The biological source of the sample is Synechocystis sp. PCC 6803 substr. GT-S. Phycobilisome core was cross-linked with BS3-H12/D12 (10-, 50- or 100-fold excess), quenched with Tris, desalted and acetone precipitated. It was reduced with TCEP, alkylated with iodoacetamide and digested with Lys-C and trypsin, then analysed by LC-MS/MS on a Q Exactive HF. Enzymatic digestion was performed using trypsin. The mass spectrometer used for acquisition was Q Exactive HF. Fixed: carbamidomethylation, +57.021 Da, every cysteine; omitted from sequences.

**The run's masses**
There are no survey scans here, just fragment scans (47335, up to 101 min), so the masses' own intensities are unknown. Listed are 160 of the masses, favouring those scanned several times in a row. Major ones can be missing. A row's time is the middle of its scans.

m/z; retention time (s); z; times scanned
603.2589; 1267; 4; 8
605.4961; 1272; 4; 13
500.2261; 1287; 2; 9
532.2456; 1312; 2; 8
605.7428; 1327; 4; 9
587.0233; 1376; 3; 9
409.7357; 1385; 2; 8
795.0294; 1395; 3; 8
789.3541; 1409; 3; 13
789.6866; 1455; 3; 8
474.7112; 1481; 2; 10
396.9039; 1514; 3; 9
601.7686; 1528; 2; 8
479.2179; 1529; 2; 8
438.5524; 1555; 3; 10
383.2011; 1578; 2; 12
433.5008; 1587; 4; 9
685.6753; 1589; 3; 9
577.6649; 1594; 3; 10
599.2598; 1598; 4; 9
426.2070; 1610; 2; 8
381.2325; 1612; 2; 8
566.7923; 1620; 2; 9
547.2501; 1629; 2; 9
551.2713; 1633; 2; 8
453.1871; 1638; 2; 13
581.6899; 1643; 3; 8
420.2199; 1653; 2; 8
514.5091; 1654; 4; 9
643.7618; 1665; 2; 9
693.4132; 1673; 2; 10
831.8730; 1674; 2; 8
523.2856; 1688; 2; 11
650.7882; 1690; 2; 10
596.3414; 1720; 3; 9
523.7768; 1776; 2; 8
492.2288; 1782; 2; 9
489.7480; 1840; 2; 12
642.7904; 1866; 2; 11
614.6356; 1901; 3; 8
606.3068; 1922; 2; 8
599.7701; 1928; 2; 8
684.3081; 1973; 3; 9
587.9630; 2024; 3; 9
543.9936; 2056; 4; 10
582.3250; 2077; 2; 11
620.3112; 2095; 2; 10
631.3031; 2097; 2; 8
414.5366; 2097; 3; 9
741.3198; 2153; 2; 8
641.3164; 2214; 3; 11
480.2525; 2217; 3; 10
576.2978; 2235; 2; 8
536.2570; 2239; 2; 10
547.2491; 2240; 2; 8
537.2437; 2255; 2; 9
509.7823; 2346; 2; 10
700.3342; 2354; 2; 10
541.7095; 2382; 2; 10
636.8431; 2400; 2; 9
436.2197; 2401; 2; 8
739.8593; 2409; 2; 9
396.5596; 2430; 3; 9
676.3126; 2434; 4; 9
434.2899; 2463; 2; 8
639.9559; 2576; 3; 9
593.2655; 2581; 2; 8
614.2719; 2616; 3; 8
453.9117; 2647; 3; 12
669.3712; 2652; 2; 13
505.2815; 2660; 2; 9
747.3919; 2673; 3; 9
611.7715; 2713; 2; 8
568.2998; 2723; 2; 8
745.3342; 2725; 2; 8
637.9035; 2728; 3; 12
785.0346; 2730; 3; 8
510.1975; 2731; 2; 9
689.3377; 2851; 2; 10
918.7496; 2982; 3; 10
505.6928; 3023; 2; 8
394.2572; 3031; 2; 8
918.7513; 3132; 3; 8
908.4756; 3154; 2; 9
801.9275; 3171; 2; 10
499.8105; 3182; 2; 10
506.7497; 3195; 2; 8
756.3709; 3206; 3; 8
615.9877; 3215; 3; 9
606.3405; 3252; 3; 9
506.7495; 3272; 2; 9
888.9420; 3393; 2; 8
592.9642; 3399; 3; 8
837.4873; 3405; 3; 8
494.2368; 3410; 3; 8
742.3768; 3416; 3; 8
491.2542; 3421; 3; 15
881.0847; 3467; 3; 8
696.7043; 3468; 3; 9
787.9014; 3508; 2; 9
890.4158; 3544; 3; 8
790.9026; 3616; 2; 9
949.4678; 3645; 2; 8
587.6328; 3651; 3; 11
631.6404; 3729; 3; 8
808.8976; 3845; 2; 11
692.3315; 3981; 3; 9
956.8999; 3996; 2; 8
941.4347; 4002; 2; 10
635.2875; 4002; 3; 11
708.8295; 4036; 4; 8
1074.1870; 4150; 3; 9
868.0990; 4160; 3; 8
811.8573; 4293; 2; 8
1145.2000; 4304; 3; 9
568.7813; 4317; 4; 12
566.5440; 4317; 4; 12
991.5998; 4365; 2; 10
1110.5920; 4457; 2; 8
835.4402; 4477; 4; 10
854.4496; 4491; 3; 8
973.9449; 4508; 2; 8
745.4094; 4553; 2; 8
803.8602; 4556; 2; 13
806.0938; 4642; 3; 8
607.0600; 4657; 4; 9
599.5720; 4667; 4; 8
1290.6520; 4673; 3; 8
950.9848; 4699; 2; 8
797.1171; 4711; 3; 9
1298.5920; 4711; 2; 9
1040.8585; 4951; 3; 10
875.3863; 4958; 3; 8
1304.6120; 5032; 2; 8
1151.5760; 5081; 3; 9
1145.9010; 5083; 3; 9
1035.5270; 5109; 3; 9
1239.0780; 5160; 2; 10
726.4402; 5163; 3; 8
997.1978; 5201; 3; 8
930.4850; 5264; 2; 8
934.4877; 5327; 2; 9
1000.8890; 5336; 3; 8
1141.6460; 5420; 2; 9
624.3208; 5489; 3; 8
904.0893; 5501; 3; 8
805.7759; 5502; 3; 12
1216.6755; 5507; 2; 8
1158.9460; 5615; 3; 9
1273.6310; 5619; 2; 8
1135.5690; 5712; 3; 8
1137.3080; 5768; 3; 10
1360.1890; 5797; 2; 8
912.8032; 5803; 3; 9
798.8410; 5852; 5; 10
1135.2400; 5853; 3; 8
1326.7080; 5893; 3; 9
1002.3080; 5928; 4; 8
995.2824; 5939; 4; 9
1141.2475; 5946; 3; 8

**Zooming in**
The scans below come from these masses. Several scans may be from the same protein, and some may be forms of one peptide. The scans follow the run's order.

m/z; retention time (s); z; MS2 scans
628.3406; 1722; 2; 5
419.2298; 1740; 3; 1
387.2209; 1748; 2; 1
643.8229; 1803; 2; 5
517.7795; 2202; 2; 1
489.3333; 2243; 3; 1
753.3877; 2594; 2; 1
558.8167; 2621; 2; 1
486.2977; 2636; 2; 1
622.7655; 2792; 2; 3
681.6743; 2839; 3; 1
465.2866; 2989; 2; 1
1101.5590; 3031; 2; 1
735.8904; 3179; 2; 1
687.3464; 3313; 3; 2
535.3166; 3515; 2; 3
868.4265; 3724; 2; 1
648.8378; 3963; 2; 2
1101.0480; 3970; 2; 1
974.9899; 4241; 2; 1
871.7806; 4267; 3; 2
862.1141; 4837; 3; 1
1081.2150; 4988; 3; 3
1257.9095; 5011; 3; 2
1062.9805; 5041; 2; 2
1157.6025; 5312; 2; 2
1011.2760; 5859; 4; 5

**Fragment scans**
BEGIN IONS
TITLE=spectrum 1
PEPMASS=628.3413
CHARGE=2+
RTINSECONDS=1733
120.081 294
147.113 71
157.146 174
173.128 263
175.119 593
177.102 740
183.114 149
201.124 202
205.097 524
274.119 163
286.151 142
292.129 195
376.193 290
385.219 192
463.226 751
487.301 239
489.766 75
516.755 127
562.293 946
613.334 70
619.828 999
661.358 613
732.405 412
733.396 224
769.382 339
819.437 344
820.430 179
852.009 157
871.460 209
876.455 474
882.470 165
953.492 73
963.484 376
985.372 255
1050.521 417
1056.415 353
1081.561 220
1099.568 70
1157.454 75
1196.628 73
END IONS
Candidate: RVESPAELAQR
Estimated probability: 0.99
Close rivals: none
Marked peaks:
  175.119 y1
  286.151 y2-NH3
  376.193 b7-H2O^2
  385.219 b3
  487.301 y4
  619.828 prec-NH3^2
  769.382 b7
  871.460 y8
  882.470 b8
  953.492 b9
  1081.561 b10
  1099.568 y10

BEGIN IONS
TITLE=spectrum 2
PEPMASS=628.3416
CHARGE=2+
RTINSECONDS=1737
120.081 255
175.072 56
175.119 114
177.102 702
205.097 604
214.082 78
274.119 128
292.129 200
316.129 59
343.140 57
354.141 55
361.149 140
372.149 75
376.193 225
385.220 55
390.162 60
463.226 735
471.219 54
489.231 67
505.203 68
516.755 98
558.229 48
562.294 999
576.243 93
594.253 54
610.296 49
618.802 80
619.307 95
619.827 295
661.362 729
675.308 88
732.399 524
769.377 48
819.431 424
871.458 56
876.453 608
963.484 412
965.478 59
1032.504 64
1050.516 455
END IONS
Same precursor as scan 1 and at about the same time. The peaks in common include scan 1's b3, b7, y1 and y8.
Candidate: RVESPAELAQR
Estimated probability: 0.90
Close rivals: none
Marked peaks:
  175.119 y1
  376.193 b7-H2O^2
  385.220 b3
  619.827 prec-NH3^2
  769.377 b7
  871.458 y8

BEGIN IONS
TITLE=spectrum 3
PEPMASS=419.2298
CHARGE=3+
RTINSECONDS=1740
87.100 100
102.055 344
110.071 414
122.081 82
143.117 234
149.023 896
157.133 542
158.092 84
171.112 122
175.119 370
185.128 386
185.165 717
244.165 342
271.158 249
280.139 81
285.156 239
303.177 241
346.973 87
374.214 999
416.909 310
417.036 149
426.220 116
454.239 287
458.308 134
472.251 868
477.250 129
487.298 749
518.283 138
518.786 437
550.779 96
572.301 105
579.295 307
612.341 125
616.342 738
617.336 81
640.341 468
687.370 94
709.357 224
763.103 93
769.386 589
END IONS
Same neutral mass as scan 1, at another charge and at about the same time. The peaks in common include scan 1's b7, y1 and y4.
Candidate: RVESPAELAQR
Estimated probability: 0.99
Close rivals: none
Marked peaks:
  102.055 Imm-E
  157.133 int LA-CO
  158.092 y1-NH3
  175.119 y1
  185.128 int LA
  285.156 b5^2
  303.177 y2
  374.214 y3
  454.239 b4-H2O
  472.251 b4
  477.250 b9^2
  487.298 y4
  616.342 y5
  640.341 b6
  687.370 y6
  769.386 b7

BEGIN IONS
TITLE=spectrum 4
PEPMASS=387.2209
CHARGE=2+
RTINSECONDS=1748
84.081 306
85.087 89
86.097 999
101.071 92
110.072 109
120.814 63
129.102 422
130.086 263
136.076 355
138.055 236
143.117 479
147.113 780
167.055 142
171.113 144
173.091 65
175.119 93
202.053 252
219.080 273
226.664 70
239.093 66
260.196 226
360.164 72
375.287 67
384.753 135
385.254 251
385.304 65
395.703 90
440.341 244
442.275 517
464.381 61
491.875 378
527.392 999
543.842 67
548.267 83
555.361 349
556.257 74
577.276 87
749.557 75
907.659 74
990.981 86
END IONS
Candidate: unknown

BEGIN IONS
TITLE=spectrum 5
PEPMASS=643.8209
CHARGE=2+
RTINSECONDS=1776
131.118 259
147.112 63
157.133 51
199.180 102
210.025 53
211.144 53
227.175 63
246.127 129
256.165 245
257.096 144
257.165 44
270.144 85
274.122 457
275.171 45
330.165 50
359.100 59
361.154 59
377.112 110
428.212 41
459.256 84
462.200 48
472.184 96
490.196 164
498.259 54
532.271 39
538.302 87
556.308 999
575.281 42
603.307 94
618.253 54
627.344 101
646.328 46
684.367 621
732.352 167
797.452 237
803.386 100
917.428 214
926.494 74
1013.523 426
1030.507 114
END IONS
Candidate: LCSEIGAPPSQK
Estimated probability: 0.99
Close rivals: none
Marked peaks:
  147.112 y1
  246.127 a2
  274.122 b2
  275.171 y2
  330.165 int SEI
  359.100 int CSE-H2O
  361.154 b3
  377.112 int CSE
  459.256 y4
  462.200 a4
  472.184 b4-H2O
  490.196 b4
  498.259 y10-H2O^2
  538.302 y5-H2O
  556.308 y5
  627.344 y6
  684.367 y7
  797.452 y8
  926.494 y9
  1013.523 y10
Likely interfering peptide: AAILNAEAEQQK (2+, m/z 643.34): b3 256.165, y4 532.271, y5 603.307, y6 732.352, y7 803.386, y8 917.428

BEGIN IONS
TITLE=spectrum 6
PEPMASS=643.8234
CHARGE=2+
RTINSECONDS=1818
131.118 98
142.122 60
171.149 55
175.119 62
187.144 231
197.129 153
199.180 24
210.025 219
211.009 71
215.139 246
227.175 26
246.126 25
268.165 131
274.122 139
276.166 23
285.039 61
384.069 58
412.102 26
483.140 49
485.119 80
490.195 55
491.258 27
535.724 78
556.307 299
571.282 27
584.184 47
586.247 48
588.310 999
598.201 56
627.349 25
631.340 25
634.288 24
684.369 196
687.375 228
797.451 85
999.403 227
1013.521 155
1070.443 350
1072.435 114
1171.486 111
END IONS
Same precursor as scan 5. Shared peaks include that scan's b2, b4, y5, y6, y7, y8 and y10.
Candidate: LCSEIGAPPSQK
Estimated probability: 0.90
Close rivals: none
Marked peaks:
  246.126 a2
  274.122 b2
  490.195 b4
  556.307 y5
  627.349 y6
  684.369 y7
  797.451 y8
  1013.521 y10

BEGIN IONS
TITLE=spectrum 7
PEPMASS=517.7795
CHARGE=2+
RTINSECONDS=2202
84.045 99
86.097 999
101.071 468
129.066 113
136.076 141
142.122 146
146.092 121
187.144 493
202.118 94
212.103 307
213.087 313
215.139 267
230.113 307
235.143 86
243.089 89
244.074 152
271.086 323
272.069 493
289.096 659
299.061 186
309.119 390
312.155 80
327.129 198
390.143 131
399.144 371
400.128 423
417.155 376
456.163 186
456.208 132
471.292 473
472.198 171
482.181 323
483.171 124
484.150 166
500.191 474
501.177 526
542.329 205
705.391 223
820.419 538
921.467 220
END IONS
Candidate: LTDYAPNLK
Estimated probability: 0.99
Close rivals: none
Marked peaks:
  86.097 Imm-L/I
  136.076 Imm-Y
  187.144 a2
  215.139 b2
  312.155 b3-H2O
  471.292 y4
  542.329 y5
  705.391 y6
  820.419 y7
  921.467 y8

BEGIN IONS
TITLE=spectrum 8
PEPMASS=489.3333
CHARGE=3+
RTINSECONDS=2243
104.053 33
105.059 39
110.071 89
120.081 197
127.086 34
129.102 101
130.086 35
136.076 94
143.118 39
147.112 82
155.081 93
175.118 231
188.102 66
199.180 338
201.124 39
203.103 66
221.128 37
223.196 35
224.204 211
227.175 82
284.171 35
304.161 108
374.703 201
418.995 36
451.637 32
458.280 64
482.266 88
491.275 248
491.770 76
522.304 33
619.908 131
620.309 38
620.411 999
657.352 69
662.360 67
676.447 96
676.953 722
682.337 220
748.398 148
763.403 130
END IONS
Candidate: no reliable match

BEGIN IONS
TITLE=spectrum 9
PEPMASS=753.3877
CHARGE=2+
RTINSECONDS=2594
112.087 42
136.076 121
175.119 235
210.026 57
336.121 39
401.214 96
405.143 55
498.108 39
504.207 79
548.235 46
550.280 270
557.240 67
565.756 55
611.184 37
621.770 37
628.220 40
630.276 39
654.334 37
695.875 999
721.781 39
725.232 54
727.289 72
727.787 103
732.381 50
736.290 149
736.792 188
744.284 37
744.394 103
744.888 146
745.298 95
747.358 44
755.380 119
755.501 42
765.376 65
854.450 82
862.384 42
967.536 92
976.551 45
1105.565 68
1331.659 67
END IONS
Candidate: not identified

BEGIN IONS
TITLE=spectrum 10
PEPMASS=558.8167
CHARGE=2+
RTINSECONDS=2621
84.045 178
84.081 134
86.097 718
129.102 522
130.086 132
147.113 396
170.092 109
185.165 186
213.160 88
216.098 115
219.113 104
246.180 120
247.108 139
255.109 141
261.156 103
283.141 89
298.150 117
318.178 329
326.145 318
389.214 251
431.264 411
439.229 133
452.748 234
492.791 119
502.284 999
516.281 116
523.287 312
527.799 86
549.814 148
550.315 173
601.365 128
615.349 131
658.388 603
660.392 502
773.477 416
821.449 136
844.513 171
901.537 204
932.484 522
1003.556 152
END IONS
Candidate: GGTGALTEALVK
Estimated probability: 0.99
Close rivals: none
Marked peaks:
  84.045 Imm-E-H2O
  84.081 Imm-K-NH3
  86.097 Imm-L/I
  129.102 y1-H2O
  130.086 y1-NH3
  147.113 y1
  216.098 b3
  246.180 y2
  255.109 b4-H2O
  326.145 b5-H2O
  439.229 b6-H2O
  492.791 y10-H2O^2
  549.814 prec-H2O^2
  550.315 prec-H2O^2 M+1
  660.392 y6
  773.477 y7
  844.513 y8
  901.537 y9

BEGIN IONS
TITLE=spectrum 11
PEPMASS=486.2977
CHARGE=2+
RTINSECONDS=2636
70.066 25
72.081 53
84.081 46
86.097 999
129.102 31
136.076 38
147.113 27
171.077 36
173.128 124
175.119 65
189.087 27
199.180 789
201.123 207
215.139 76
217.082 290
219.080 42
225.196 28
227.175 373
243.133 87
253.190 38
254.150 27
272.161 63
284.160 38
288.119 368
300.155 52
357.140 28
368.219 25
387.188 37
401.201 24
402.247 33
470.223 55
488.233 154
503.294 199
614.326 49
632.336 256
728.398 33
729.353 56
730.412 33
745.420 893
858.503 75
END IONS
Candidate: IILETLNR
Estimated probability: 0.99
Close rivals: none
Marked peaks:
  86.097 Imm-L/I
  175.119 y1
  199.180 a2
  215.139 int TL
  227.175 b2
  243.133 int LE
  402.247 y3
  503.294 y4
  614.326 y5-H2O
  632.336 y5
  728.398 y6-NH3
  745.420 y6
  858.503 y7

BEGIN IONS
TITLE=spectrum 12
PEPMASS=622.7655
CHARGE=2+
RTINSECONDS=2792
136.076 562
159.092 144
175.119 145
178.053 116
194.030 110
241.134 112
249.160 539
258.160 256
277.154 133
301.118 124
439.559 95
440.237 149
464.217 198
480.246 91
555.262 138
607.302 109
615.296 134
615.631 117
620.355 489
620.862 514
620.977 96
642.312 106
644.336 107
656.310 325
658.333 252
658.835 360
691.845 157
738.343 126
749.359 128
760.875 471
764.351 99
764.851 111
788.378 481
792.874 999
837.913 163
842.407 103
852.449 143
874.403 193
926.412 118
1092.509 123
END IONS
Candidate: GSSSGMMMVAMR
Estimated probability: 0.90
Close rivals: none
Marked peaks:
  175.119 y1
  301.118 b4-H2O
  607.302 y5
  738.343 y6
  926.412 y8

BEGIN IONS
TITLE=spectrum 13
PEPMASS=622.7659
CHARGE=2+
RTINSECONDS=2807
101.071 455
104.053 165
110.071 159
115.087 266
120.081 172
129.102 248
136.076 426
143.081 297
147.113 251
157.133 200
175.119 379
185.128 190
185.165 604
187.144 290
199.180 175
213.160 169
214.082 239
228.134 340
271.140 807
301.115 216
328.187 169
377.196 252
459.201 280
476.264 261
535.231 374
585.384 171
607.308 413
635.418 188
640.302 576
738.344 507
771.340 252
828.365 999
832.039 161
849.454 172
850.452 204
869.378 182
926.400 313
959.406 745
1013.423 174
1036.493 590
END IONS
Same precursor as scan 12 and at about the same time. The peaks in common include scan 12's y1, y5, y6 and y8.
Candidate: GSSSGMMMVAMR
Estimated probability: 0.99
Close rivals: none
Marked peaks:
  104.053 Imm-M
  175.119 y1
  214.082 b3-H2O
  301.115 b4-H2O
  377.196 y3
  476.264 y4
  607.308 y5
  738.344 y6
  869.378 y7
  926.400 y8
  1013.423 y9

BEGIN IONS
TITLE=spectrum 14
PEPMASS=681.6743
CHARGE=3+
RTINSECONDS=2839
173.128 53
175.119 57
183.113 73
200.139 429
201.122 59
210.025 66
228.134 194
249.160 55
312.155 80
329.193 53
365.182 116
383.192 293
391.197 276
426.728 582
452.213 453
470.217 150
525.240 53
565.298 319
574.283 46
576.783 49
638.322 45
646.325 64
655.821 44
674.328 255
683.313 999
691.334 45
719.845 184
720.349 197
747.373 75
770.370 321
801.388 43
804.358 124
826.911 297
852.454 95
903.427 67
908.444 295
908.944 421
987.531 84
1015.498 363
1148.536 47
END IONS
Candidate: NLYLTGAGTHPGGSISGMPGR
Estimated probability: 0.99
Close rivals: none
Marked peaks:
  175.119 y1
  200.139 a2
  228.134 b2
  329.193 y3
  391.197 b3
  576.783 y12^2
  655.821 y14^2
  691.334 y15^2
  719.845 y16^2
  720.349 y16^2 M+1
  770.370 y17^2
  826.911 y18^2
  908.444 y19^2
  908.944 y19^2 M+1
  1015.498 y11

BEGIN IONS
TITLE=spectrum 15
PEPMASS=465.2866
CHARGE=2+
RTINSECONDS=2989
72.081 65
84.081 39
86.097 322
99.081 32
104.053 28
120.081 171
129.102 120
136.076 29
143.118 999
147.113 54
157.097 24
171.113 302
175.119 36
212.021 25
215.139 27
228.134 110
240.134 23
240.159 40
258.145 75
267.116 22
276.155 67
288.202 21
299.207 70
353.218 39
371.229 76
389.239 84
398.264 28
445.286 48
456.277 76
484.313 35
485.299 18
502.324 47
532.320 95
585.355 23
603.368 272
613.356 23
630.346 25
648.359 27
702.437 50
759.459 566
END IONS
Candidate: GLGVTLLEK
Estimated probability: 0.99
Close rivals: none
Marked peaks:
  72.081 Imm-V
  84.081 Imm-K-NH3
  86.097 Imm-L/I
  129.102 y1-H2O
  143.118 a2
  147.113 y1
  157.097 int GV
  171.113 b2
  215.139 int TL
  228.134 b3
  258.145 y2-H2O
  276.155 y2
  371.229 y3-H2O
  389.239 y3
  456.277 prec-H2O^2
  484.313 y4-H2O
  485.299 y4-NH3
  502.324 y4
  585.355 y5-H2O
  603.368 y5
  702.437 y6
  759.459 y7

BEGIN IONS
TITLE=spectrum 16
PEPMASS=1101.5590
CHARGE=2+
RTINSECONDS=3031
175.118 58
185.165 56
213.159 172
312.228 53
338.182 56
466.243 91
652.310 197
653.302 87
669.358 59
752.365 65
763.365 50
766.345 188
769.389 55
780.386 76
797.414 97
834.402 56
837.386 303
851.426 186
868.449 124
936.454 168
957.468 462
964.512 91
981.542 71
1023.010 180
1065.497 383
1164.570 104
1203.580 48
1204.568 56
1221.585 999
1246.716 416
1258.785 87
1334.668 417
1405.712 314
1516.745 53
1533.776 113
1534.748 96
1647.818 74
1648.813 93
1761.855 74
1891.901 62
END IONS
Candidate: VLVENNQAIGVEVANGEQYR
Estimated probability: 0.99
Close rivals: none
Marked peaks:
  175.118 y1
  185.165 a2
  213.159 b2
  312.228 b3
  338.182 y2
  466.243 y3
  652.310 y5
  669.358 b6
  766.345 y6
  780.386 b7-NH3
  797.414 b7
  837.386 y7
  851.426 b8-NH3
  868.449 b8
  936.454 y8
  964.512 b9-NH3
  981.542 b9
  1065.497 y9
  1164.570 y10
  1203.580 y11-H2O
  1204.568 y11-NH3
  1221.585 y11
  1334.668 y12
  1405.712 y13
  1516.745 y14-NH3
  1533.776 y14
  1647.818 y15
  1648.813 y15 M+1
  1761.855 y16

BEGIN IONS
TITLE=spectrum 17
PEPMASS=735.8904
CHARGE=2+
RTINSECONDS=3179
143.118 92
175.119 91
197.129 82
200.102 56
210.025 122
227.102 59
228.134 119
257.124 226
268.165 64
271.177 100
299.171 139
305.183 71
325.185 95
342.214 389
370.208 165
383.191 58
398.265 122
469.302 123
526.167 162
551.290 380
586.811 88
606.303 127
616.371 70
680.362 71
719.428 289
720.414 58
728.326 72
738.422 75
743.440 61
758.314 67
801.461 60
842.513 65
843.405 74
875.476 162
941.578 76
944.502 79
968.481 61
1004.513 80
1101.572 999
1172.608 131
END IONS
Candidate: GIGAAPEGVISAAAMR
Estimated probability: 0.90
Close rivals: none
Marked peaks:
  143.118 a2
  175.119 y1
  200.102 int GAA
  227.102 int PE
  228.134 b3
  271.177 a4
  299.171 b4
  342.214 a5
  370.208 b5
  383.191 int PEGV
  551.290 y11^2
  586.811 y12^2
  606.303 y6
  875.476 y9
  1004.513 y10
  1101.572 y11
  1172.608 y12

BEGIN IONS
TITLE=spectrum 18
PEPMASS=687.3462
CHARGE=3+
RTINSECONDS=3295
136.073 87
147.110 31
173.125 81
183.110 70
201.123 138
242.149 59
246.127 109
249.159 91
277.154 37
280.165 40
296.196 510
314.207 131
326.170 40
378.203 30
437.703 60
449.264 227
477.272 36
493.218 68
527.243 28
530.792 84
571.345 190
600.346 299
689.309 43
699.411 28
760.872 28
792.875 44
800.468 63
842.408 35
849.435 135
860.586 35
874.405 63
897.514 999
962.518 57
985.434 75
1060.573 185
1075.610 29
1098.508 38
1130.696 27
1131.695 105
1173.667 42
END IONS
Candidate: CLGGHFQGQLIYDPEVVK
Estimated probability: 0.90
Close rivals: none
Marked peaks:
  136.073 Imm-Y
  173.125 y3^2
  246.127 a2
  493.218 b9^2
  571.345 y5
  849.435 y7
  962.518 y8
  985.434 b9
  1075.610 y9
  1098.508 b10
Likely interfering peptide: VTIYPTVPGIGTR (2+, m/z 687.39): b2 201.123, b3 314.207, b4 477.272, y6 600.346, y7 699.411, y9 897.514, y10 1060.573, y11 1173.667

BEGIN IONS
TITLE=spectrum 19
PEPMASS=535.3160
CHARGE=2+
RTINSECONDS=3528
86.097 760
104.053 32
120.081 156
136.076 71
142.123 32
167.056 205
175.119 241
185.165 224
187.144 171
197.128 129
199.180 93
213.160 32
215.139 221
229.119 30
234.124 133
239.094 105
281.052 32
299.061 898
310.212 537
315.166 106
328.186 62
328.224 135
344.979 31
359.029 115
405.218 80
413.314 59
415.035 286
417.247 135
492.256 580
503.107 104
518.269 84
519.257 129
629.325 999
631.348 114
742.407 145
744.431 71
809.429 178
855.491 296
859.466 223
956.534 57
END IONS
Candidate: LTLIPDIER
Estimated probability: 0.99
Close rivals: none
Marked peaks:
  86.097 Imm-L/I
  175.119 y1
  187.144 a2
  197.128 b2-H2O
  215.139 b2
  229.119 int DI
  310.212 b3-H2O
  315.166 y5^2
  328.224 b3
  417.247 y3
  629.325 y5
  742.407 y6
  855.491 y7
  956.534 y8

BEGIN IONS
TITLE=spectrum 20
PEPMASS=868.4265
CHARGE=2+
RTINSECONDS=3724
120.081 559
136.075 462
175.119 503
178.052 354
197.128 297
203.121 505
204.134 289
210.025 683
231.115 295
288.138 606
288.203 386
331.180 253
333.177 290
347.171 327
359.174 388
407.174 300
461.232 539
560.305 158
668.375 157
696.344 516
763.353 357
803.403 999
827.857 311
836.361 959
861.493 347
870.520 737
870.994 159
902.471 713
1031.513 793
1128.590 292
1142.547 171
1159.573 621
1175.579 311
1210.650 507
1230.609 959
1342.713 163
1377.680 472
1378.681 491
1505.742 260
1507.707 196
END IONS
Candidate: VMGAFAQEVGWVQEGK
Estimated probability: 0.99
Close rivals: none
Marked peaks:
  120.081 Imm-F
  203.121 a2
  204.134 y2
  231.115 b2
  288.138 b3
  331.180 a4
  333.177 y3
  347.171 int FAQ
  359.174 b4
  407.174 int MGAF
  461.232 y4
  560.305 y5
  803.403 y7
  902.471 y8
  1031.513 y9
  1142.547 y10-NH3
  1159.573 y10
  1230.609 y11
  1377.680 y12
  1378.681 y12 M+1
  1505.742 y14

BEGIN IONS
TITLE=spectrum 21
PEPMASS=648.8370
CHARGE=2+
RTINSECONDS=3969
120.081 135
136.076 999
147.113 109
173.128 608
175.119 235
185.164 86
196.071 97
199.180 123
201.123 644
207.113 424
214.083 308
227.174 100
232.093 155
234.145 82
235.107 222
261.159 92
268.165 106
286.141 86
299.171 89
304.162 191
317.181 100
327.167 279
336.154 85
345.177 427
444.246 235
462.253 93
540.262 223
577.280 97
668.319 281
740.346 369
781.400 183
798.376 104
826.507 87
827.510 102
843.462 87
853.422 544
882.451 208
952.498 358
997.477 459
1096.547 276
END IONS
Candidate: SLVDTLQAMYR
Estimated probability: 0.99
Close rivals: none
Marked peaks:
  136.076 Imm-Y
  173.128 a2
  175.119 y1
  201.123 b2
  540.262 y4
  668.319 y5
  781.400 y6
  882.451 y7
  997.477 y8
  1096.547 y9

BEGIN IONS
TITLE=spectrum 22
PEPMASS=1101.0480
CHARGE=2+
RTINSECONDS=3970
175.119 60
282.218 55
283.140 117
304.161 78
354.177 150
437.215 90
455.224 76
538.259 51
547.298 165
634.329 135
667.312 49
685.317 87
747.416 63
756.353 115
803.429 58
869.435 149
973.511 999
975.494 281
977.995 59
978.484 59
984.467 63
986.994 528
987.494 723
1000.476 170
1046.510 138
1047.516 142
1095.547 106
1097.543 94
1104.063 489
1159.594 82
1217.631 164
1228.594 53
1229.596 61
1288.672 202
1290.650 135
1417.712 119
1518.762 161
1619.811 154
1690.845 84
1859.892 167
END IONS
Candidate: EVPGGAATTEALMPELSPQFR
Estimated probability: 0.99
Close rivals: none
Marked peaks:
  175.119 y1
  283.140 int PGGA
  354.177 int PGGAA
  455.224 int PGGAAT
  547.298 y4
  634.329 y5
  747.416 y6
  973.511 y8
  977.995 y19-H2O^2
  978.484 y19-NH3^2
  984.467 b11
  986.994 y19^2
  987.494 y19^2 M+1
  1097.543 b12
  1217.631 y10
  1228.594 b13
  1229.596 b13 M+1
  1288.672 y11
  1417.712 y12
  1518.762 y13
  1619.811 y14
  1690.845 y15

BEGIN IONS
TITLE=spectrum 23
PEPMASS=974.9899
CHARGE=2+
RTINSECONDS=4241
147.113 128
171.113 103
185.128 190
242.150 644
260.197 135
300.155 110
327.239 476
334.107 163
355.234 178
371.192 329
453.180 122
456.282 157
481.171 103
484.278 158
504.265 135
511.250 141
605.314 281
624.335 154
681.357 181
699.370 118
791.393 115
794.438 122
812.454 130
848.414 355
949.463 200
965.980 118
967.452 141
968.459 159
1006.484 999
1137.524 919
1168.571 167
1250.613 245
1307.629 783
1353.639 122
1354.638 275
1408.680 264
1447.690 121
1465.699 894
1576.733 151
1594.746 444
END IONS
Candidate: IAGLEGTGLMGTGWTDELK
Estimated probability: 0.99
Close rivals: none
Marked peaks:
  147.113 y1
  171.113 int GL
  185.128 b2
  242.150 b3
  260.197 y2
  300.155 int GLE
  327.239 a4
  355.234 b4
  371.192 int AGLE
  456.282 a5
  484.278 b5
  504.265 y4
  605.314 y5
  624.335 b7-H2O
  681.357 b8-H2O
  699.370 b8
  791.393 y6
  794.438 b9-H2O
  812.454 b9
  848.414 y7
  949.463 y8
  965.980 prec-H2O^2
  1006.484 y9
  1137.524 y10
  1250.613 y11
  1307.629 y12
  1408.680 y13
  1447.690 y14-H2O
  1465.699 y14
  1576.733 y15-H2O
  1594.746 y15

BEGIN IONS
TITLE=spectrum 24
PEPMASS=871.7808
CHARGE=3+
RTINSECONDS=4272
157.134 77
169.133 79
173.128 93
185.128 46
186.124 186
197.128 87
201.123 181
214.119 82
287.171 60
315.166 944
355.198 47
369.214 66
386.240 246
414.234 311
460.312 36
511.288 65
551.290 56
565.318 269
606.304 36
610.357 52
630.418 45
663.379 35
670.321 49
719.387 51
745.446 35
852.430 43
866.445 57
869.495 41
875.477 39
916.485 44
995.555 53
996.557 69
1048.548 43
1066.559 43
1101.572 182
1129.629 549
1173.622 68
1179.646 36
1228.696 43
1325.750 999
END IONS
Against scan 17, this peptide measures about 1142.55 Da heavier. Shared peaks include scan 17's y6, y9, y11 and y11^2.
Candidate: AFSGTNIHALMGIGAAPEGVISAAAMR
Estimated probability: 0.60
Close rivals: something else, 0.40
Marked peaks:
  551.290 y11^2
  606.304 y6
  719.387 y7
  875.477 y9
  1066.559 y22-H2O^2
  1101.572 y11

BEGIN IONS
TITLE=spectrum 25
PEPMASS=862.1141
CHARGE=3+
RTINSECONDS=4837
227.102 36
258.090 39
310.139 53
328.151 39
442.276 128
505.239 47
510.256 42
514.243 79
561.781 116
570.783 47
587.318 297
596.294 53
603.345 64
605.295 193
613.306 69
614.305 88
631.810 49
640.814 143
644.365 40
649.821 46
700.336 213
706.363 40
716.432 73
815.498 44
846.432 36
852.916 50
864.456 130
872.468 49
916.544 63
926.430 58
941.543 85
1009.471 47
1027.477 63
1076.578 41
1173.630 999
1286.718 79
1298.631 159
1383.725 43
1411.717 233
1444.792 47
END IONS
Candidate: NRDNLSPETLSALPCTVLTVIDR
Estimated probability: 0.99
Close rivals: none
Marked peaks:
  227.102 int PE
  258.090 int PC
  310.139 int PET-H2O
  328.151 int PET
  505.239 b9-H2O^2
  514.243 b9^2
  561.781 b10-H2O^2
  570.783 b10^2
  587.318 y10^2
  603.345 y5
  605.295 b11-H2O^2
  613.306 b5
  614.305 b11^2
  640.814 b12-H2O^2
  649.821 b12^2
  700.336 b6
  706.363 b13^2
  716.432 y6
  815.498 y7
  916.544 y8
  926.430 b8
  1009.471 b9-H2O
  1027.477 b9
  1076.578 y9
  1173.630 y10
  1286.718 y11
  1298.631 b12
  1383.725 a13
  1411.717 b13
  1444.792 y13

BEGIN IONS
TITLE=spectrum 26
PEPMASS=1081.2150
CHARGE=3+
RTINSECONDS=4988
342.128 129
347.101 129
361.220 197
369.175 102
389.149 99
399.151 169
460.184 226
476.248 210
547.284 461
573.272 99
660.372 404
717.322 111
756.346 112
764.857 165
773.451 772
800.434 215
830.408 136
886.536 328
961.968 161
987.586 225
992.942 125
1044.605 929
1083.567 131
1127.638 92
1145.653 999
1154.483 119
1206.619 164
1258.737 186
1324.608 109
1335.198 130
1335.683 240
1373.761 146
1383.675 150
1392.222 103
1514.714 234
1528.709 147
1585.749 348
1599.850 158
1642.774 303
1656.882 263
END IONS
Candidate: IDCALSGLPHFTAMAGPEDLTGTILIADSVR
Estimated probability: 0.99
Close rivals: none
Marked peaks:
  342.128 int PED
  347.101 int DCA
  361.220 y3
  389.149 b3
  399.151 int GPED
  460.184 b4
  476.248 y4
  547.284 y5
  573.272 b5
  660.372 y6
  717.322 b7
  773.451 y7
  800.434 y15^2
  830.408 b8
  886.536 y8
  987.586 y9
  1044.605 y10
  1127.638 y11-H2O
  1145.653 y11
  1206.619 y23^2
  1258.737 y12
  1373.761 y13
  1383.675 b13
  1514.714 b14
  1585.749 b15
  1599.850 y15
  1642.774 b16
  1656.882 y16

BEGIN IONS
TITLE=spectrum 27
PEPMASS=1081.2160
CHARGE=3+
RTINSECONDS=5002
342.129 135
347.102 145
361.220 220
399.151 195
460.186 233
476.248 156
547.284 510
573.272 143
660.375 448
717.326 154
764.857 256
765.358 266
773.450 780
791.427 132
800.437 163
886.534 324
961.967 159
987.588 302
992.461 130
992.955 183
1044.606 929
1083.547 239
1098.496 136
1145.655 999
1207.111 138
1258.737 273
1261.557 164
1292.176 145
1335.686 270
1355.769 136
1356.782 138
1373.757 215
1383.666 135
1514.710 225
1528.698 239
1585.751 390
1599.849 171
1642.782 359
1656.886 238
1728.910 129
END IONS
Same precursor as scan 26 and at about the same time. Shared peaks include that scan's y9, y10, y11, y12, y13, y15, y15^2 and y16.
Candidate: IDCALSGLPHFTAMAGPEDLTGTILIADSVR
Estimated probability: 0.99
Close rivals: none
Marked peaks:
  342.129 int PED
  347.102 int DCA
  361.220 y3
  399.151 int GPED
  460.186 b4
  476.248 y4
  547.284 y5
  573.272 b5
  660.375 y6
  717.326 b7
  773.450 y7
  791.427 y15-H2O^2
  800.437 y15^2
  886.534 y8
  987.588 y9
  992.461 b19^2
  992.955 b19^2 M+1
  1044.606 y10
  1145.655 y11
  1258.737 y12
  1355.769 y13-H2O
  1356.782 y13-H2O M+1
  1373.757 y13
  1383.666 b13
  1514.710 b14
  1585.751 b15
  1599.849 y15
  1642.782 b16
  1656.886 y16

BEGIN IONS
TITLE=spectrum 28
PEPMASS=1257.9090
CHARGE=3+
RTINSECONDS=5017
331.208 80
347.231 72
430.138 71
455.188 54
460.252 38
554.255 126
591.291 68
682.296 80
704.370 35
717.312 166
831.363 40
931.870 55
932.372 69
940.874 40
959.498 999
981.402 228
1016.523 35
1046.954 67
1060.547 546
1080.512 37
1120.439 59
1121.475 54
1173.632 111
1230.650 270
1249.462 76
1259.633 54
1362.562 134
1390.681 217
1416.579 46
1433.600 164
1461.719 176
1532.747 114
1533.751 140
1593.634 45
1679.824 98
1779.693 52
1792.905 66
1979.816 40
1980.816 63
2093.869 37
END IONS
Candidate: NPDQVYNCEELACGETVLFAACGITPGTLMEGVR
Estimated probability: 0.98
Close rivals: none
Marked peaks:
  331.208 y3
  455.188 b4
  460.252 y4
  554.255 b5
  591.291 y5
  704.370 y6
  831.363 b7
  959.498 y9
  1060.547 y10
  1120.439 b9
  1173.632 y11
  1230.650 y12
  1362.562 b11
  1390.681 y13
  1416.579 b12-NH3
  1433.600 b12
  1461.719 y14
  1532.747 y15
  1533.751 y15 M+1
  1593.634 b13
  1679.824 y16
  1779.693 b15
  1792.905 y17
  1979.816 b17
  1980.816 b17 M+1

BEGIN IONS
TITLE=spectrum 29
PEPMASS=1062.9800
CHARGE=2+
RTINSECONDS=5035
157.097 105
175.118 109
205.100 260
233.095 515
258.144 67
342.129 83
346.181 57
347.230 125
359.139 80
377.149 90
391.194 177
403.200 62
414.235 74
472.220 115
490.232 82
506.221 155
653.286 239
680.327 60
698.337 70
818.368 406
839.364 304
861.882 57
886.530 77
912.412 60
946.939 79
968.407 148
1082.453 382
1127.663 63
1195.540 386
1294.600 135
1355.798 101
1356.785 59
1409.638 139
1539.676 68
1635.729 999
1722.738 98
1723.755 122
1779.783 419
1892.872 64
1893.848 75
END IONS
Candidate: TMIGSPEDVLNEWFDSER
Estimated probability: 0.99
Close rivals: none
Marked peaks:
  175.118 y1
  205.100 a2
  233.095 b2
  258.144 int IGS
  342.129 int PED
  346.181 b3
  391.194 y3
  403.200 b4
  472.220 b5-H2O
  490.232 b5
  506.221 y4
  653.286 y5
  818.368 y13^2
  839.364 y6
  861.882 y14^2
  912.412 b9-H2O
  946.939 y16^2
  968.407 y7
  1082.453 y8
  1195.540 y9
  1294.600 y10
  1409.638 y11
  1635.729 y13
  1779.783 y15
  1892.872 y16

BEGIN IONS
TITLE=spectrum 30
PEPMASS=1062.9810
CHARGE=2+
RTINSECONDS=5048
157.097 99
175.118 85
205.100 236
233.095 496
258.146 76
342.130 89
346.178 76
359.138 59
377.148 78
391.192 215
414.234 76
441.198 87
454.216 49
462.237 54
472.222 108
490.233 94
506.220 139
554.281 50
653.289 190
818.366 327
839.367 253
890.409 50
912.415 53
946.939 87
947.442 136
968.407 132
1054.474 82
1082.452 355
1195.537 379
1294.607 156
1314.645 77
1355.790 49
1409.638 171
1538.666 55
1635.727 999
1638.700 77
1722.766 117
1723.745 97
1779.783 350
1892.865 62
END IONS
Same precursor as scan 29 and at about the same time. Shared peaks include that scan's y9, y10, y11, y13, y13^2, y15, y16 and y16^2.
Candidate: TMIGSPEDVLNEWFDSER
Estimated probability: 0.99
Close rivals: none
Marked peaks:
  175.118 y1
  205.100 a2
  233.095 b2
  258.146 int IGS
  342.130 int PED
  346.178 b3
  391.192 y3
  441.198 int PEDV
  462.237 a5
  472.222 b5-H2O
  490.233 b5
  506.220 y4
  554.281 int PEDVL
  653.289 y5
  818.366 y13^2
  839.367 y6
  912.415 b9-H2O
  946.939 y16^2
  947.442 y16^2 M+1
  968.407 y7
  1054.474 prec-NH3^2
  1082.452 y8
  1195.537 y9
  1294.607 y10
  1409.638 y11
  1538.666 y12
  1635.727 y13
  1722.766 y14
  1779.783 y15
  1892.865 y16

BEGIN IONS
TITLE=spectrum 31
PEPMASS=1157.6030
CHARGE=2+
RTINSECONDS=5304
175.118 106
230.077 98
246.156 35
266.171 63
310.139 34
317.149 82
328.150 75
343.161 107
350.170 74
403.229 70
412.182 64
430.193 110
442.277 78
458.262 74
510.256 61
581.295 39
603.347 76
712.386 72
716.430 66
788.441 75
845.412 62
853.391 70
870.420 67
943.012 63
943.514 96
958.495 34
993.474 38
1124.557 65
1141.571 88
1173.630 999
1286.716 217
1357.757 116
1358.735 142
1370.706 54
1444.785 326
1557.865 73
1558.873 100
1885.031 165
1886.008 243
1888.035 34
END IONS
Relative to scan 25, the neutral mass is about 270.13 Da lighter. Recurring here: that scan's y5, y6, y10, y11 and y13. Shifted by that mass: scan 25's b13 to 1141.571 (b11 here).
Candidate: DNLSPETLSALPCTVLTVIDR
Estimated probability: 0.99
Close rivals: none
Marked peaks:
  175.118 y1
  230.077 b2
  310.139 int PET-H2O
  328.150 int PET
  343.161 b3
  403.229 y3
  412.182 b4-H2O
  430.193 b4
  603.347 y5
  716.430 y6
  853.391 b8-NH3
  870.420 b8
  943.012 y17^2
  943.514 y17^2 M+1
  1124.557 b11-NH3
  1141.571 b11
  1173.630 y10
  1286.716 y11
  1357.757 y12
  1444.785 y13
  1557.865 y14
  1558.873 y14 M+1
  1885.031 y17

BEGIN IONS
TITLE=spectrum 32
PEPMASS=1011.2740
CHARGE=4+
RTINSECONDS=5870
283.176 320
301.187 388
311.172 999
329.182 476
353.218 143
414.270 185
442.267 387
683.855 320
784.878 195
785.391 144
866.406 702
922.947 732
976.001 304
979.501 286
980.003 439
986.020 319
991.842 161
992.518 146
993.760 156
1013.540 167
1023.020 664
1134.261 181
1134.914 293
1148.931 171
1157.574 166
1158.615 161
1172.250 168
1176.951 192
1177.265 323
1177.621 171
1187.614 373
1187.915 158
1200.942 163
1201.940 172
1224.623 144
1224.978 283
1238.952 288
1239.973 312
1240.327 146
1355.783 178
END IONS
Candidate: no confident match

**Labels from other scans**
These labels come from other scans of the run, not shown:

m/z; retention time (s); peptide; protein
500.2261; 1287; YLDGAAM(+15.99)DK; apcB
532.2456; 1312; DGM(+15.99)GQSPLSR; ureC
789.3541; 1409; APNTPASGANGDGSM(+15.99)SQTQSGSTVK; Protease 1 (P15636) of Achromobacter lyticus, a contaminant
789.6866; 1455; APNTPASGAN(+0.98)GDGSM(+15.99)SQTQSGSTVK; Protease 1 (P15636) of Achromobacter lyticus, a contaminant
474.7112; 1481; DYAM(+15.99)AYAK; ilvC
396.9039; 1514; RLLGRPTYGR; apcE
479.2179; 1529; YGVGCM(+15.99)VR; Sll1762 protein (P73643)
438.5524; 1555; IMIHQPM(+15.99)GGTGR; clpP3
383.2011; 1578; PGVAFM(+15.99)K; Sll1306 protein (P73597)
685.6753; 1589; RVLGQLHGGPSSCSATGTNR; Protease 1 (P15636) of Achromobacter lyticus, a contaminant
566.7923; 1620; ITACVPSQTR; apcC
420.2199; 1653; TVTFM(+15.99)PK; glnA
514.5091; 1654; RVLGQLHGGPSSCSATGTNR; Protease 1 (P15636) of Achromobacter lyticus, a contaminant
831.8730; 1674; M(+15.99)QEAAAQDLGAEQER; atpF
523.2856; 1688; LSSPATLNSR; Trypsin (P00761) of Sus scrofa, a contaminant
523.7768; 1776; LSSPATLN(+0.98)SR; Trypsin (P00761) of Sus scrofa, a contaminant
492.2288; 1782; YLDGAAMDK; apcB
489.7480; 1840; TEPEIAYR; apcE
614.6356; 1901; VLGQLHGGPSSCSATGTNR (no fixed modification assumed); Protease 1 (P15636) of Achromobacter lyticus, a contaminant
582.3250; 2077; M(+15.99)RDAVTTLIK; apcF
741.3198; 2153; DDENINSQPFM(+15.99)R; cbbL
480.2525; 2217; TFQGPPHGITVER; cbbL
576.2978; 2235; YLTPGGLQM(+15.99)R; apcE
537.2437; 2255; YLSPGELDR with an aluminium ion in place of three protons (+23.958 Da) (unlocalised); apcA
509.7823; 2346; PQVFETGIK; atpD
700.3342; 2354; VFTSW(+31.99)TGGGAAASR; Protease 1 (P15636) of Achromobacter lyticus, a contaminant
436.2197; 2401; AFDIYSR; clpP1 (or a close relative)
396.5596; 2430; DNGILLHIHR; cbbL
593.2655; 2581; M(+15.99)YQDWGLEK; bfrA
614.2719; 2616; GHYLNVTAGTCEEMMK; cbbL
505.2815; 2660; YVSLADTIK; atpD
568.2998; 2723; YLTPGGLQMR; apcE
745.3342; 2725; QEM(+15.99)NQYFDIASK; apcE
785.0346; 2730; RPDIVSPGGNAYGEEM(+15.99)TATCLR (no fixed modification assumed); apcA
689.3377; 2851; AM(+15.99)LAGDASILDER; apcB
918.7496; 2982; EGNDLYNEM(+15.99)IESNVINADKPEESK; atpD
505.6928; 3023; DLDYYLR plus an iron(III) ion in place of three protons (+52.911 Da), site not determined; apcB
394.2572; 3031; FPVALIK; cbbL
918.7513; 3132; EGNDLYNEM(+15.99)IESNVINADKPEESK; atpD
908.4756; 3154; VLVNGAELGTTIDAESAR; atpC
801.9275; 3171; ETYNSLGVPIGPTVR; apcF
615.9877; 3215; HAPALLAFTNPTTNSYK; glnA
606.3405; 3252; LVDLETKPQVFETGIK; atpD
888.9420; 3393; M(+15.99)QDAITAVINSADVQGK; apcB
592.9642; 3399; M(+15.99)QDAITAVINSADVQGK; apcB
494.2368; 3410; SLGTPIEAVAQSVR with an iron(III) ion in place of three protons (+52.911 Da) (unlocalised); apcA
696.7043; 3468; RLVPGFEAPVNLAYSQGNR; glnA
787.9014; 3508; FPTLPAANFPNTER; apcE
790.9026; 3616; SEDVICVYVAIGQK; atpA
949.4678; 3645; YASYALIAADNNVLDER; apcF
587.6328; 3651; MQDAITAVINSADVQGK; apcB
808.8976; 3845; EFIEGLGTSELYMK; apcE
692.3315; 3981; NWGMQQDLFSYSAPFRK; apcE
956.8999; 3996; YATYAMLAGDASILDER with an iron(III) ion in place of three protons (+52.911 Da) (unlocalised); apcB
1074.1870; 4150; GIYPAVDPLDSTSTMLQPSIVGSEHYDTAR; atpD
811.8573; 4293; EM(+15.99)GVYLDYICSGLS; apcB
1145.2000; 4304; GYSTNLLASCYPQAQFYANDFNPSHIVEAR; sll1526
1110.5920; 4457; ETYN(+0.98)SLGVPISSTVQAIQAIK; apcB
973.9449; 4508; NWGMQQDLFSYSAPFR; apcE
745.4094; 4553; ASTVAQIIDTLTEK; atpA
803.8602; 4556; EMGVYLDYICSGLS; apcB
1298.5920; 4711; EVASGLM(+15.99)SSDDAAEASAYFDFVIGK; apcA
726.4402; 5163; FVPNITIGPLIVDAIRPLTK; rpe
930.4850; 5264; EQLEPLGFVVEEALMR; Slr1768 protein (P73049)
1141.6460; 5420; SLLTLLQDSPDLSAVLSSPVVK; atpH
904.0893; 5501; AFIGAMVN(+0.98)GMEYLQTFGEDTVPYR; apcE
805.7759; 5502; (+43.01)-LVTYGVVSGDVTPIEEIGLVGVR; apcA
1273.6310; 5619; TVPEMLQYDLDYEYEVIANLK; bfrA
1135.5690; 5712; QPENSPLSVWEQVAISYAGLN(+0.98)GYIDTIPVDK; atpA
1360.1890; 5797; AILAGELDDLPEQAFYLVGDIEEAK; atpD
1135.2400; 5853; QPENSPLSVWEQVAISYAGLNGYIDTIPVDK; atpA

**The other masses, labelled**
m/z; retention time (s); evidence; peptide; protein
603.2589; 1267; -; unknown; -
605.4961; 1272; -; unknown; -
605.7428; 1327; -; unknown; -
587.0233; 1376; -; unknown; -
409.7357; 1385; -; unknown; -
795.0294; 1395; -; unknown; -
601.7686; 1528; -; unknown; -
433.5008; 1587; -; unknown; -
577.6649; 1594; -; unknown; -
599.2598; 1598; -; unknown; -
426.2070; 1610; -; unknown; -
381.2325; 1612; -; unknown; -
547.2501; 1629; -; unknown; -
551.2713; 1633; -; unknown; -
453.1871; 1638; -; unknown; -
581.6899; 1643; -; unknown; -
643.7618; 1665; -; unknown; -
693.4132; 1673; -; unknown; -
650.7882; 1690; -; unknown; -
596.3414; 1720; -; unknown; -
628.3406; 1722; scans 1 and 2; RVESPAELAQR; crtO
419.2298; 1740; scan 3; RVESPAELAQR; crtO
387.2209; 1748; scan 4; unknown; -
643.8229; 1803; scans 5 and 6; LCSEIGAPPSQK; crtO
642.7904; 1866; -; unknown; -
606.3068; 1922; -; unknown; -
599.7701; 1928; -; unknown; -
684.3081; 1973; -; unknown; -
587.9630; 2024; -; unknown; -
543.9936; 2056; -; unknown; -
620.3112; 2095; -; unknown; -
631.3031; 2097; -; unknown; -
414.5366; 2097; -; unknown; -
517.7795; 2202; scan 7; LTDYAPNLK; crtO
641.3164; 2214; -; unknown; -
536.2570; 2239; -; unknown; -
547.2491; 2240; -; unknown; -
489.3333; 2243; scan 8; unknown; -
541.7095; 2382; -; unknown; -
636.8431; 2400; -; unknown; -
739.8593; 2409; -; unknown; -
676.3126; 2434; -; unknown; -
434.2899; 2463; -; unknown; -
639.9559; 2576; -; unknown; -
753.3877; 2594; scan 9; unknown; -
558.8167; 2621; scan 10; GGTGALTEALVK; crtO
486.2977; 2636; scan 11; IILETLNR; Slr1958 protein (P74094)
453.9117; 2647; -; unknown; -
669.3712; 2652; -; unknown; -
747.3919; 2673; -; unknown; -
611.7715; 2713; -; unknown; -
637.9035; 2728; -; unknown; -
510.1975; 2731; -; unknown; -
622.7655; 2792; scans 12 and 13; GSSSGMMMVAMR; crtO
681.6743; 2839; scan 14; NLYLTGAGTHPGGSISGMPGR; crtO
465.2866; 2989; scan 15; GLGVTLLEK; crtO
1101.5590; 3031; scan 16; VLVENNQAIGVEVANGEQYR; crtO
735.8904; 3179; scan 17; GIGAAPEGVISAAAMR; slr2094
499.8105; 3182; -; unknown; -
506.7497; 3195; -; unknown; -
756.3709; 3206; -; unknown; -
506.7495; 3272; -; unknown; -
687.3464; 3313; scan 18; CLGGHFQGQLIYDPEVVK; slr2094
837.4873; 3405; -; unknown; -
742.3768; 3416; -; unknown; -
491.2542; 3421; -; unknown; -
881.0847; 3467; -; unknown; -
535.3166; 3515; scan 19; LTLIPDIER; Slr1958 protein (P74094)
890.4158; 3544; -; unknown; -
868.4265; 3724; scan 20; VMGAFAQEVGWVQEGK; Slr1958 protein (P74094)
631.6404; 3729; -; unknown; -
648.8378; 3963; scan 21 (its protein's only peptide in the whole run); SLVDTLQAMYR; dacB (rests on one peptide)
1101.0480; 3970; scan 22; EVPGGAATTEALMPELSPQFR; crtO
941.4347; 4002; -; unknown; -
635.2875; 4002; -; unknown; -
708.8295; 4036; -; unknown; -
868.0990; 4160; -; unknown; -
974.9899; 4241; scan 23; IAGLEGTGLMGTGWTDELK; crtO
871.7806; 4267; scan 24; AFSGTNIHALMGIGAAPEGVISAAAMR (uncertain); slr2094, if the peptide is right
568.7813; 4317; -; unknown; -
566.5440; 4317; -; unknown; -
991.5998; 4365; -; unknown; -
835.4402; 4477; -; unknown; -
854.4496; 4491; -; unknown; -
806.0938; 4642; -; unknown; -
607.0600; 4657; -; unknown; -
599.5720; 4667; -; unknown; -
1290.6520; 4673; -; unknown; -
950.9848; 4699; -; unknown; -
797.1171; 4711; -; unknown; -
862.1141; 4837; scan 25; NRDNLSPETLSALPCTVLTVIDR; Slr1958 protein (P74094)
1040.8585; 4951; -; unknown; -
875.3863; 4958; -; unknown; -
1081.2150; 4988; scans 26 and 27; IDCALSGLPHFTAMAGPEDLTGTILIADSVR; crtO
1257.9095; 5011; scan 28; NPDQVYNCEELACGETVLFAACGITPGTLMEGVR; slr2094
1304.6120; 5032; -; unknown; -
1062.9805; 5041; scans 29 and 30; TMIGSPEDVLNEWFDSER; crtO
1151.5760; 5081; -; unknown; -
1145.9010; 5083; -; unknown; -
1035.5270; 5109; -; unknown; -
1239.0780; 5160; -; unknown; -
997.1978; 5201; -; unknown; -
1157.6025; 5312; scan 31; DNLSPETLSALPCTVLTVIDR; Slr1958 protein (P74094)
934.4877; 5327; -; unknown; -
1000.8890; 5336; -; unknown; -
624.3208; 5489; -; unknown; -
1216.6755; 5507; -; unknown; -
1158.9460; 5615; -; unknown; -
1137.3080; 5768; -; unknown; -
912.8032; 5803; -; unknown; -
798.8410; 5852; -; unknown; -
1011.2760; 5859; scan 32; unknown; -
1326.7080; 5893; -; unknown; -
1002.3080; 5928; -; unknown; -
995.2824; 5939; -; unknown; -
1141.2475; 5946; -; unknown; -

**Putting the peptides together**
- Scans 1, 2, 3, 5, 6, 7, 10, 12, 13, 14, 15, 16, 22, 23, 26, 27, 29 and 30: 12 peptides of Pyridine nucleotide-disulfide oxidoreductase domain-containing protein 2 (crtO, Q55808). These scans cover residues 26-34, 36-56, 182-199, 207-230, 240-251, 269-288, 337-367, 418-436, 447-455, 462-472 and 508-528 of its 542 residues.
- Scans 11, 19, 20, 25 and 31: 5 peptides of Slr1958 protein (slr1958, P74094). These scans cover residues 42-50, 73-103 and 139-154 of its 200 residues.
- Scans 17, 18 and 28: 3 peptides of D-fructose 1,6-bisphosphatase class 2/sedoheptulose 1,7-bisphosphatase (slr2094, P73922). These scans cover residues 219-252 and 274-307 of its 345 residues. Scan 24 may belong here too.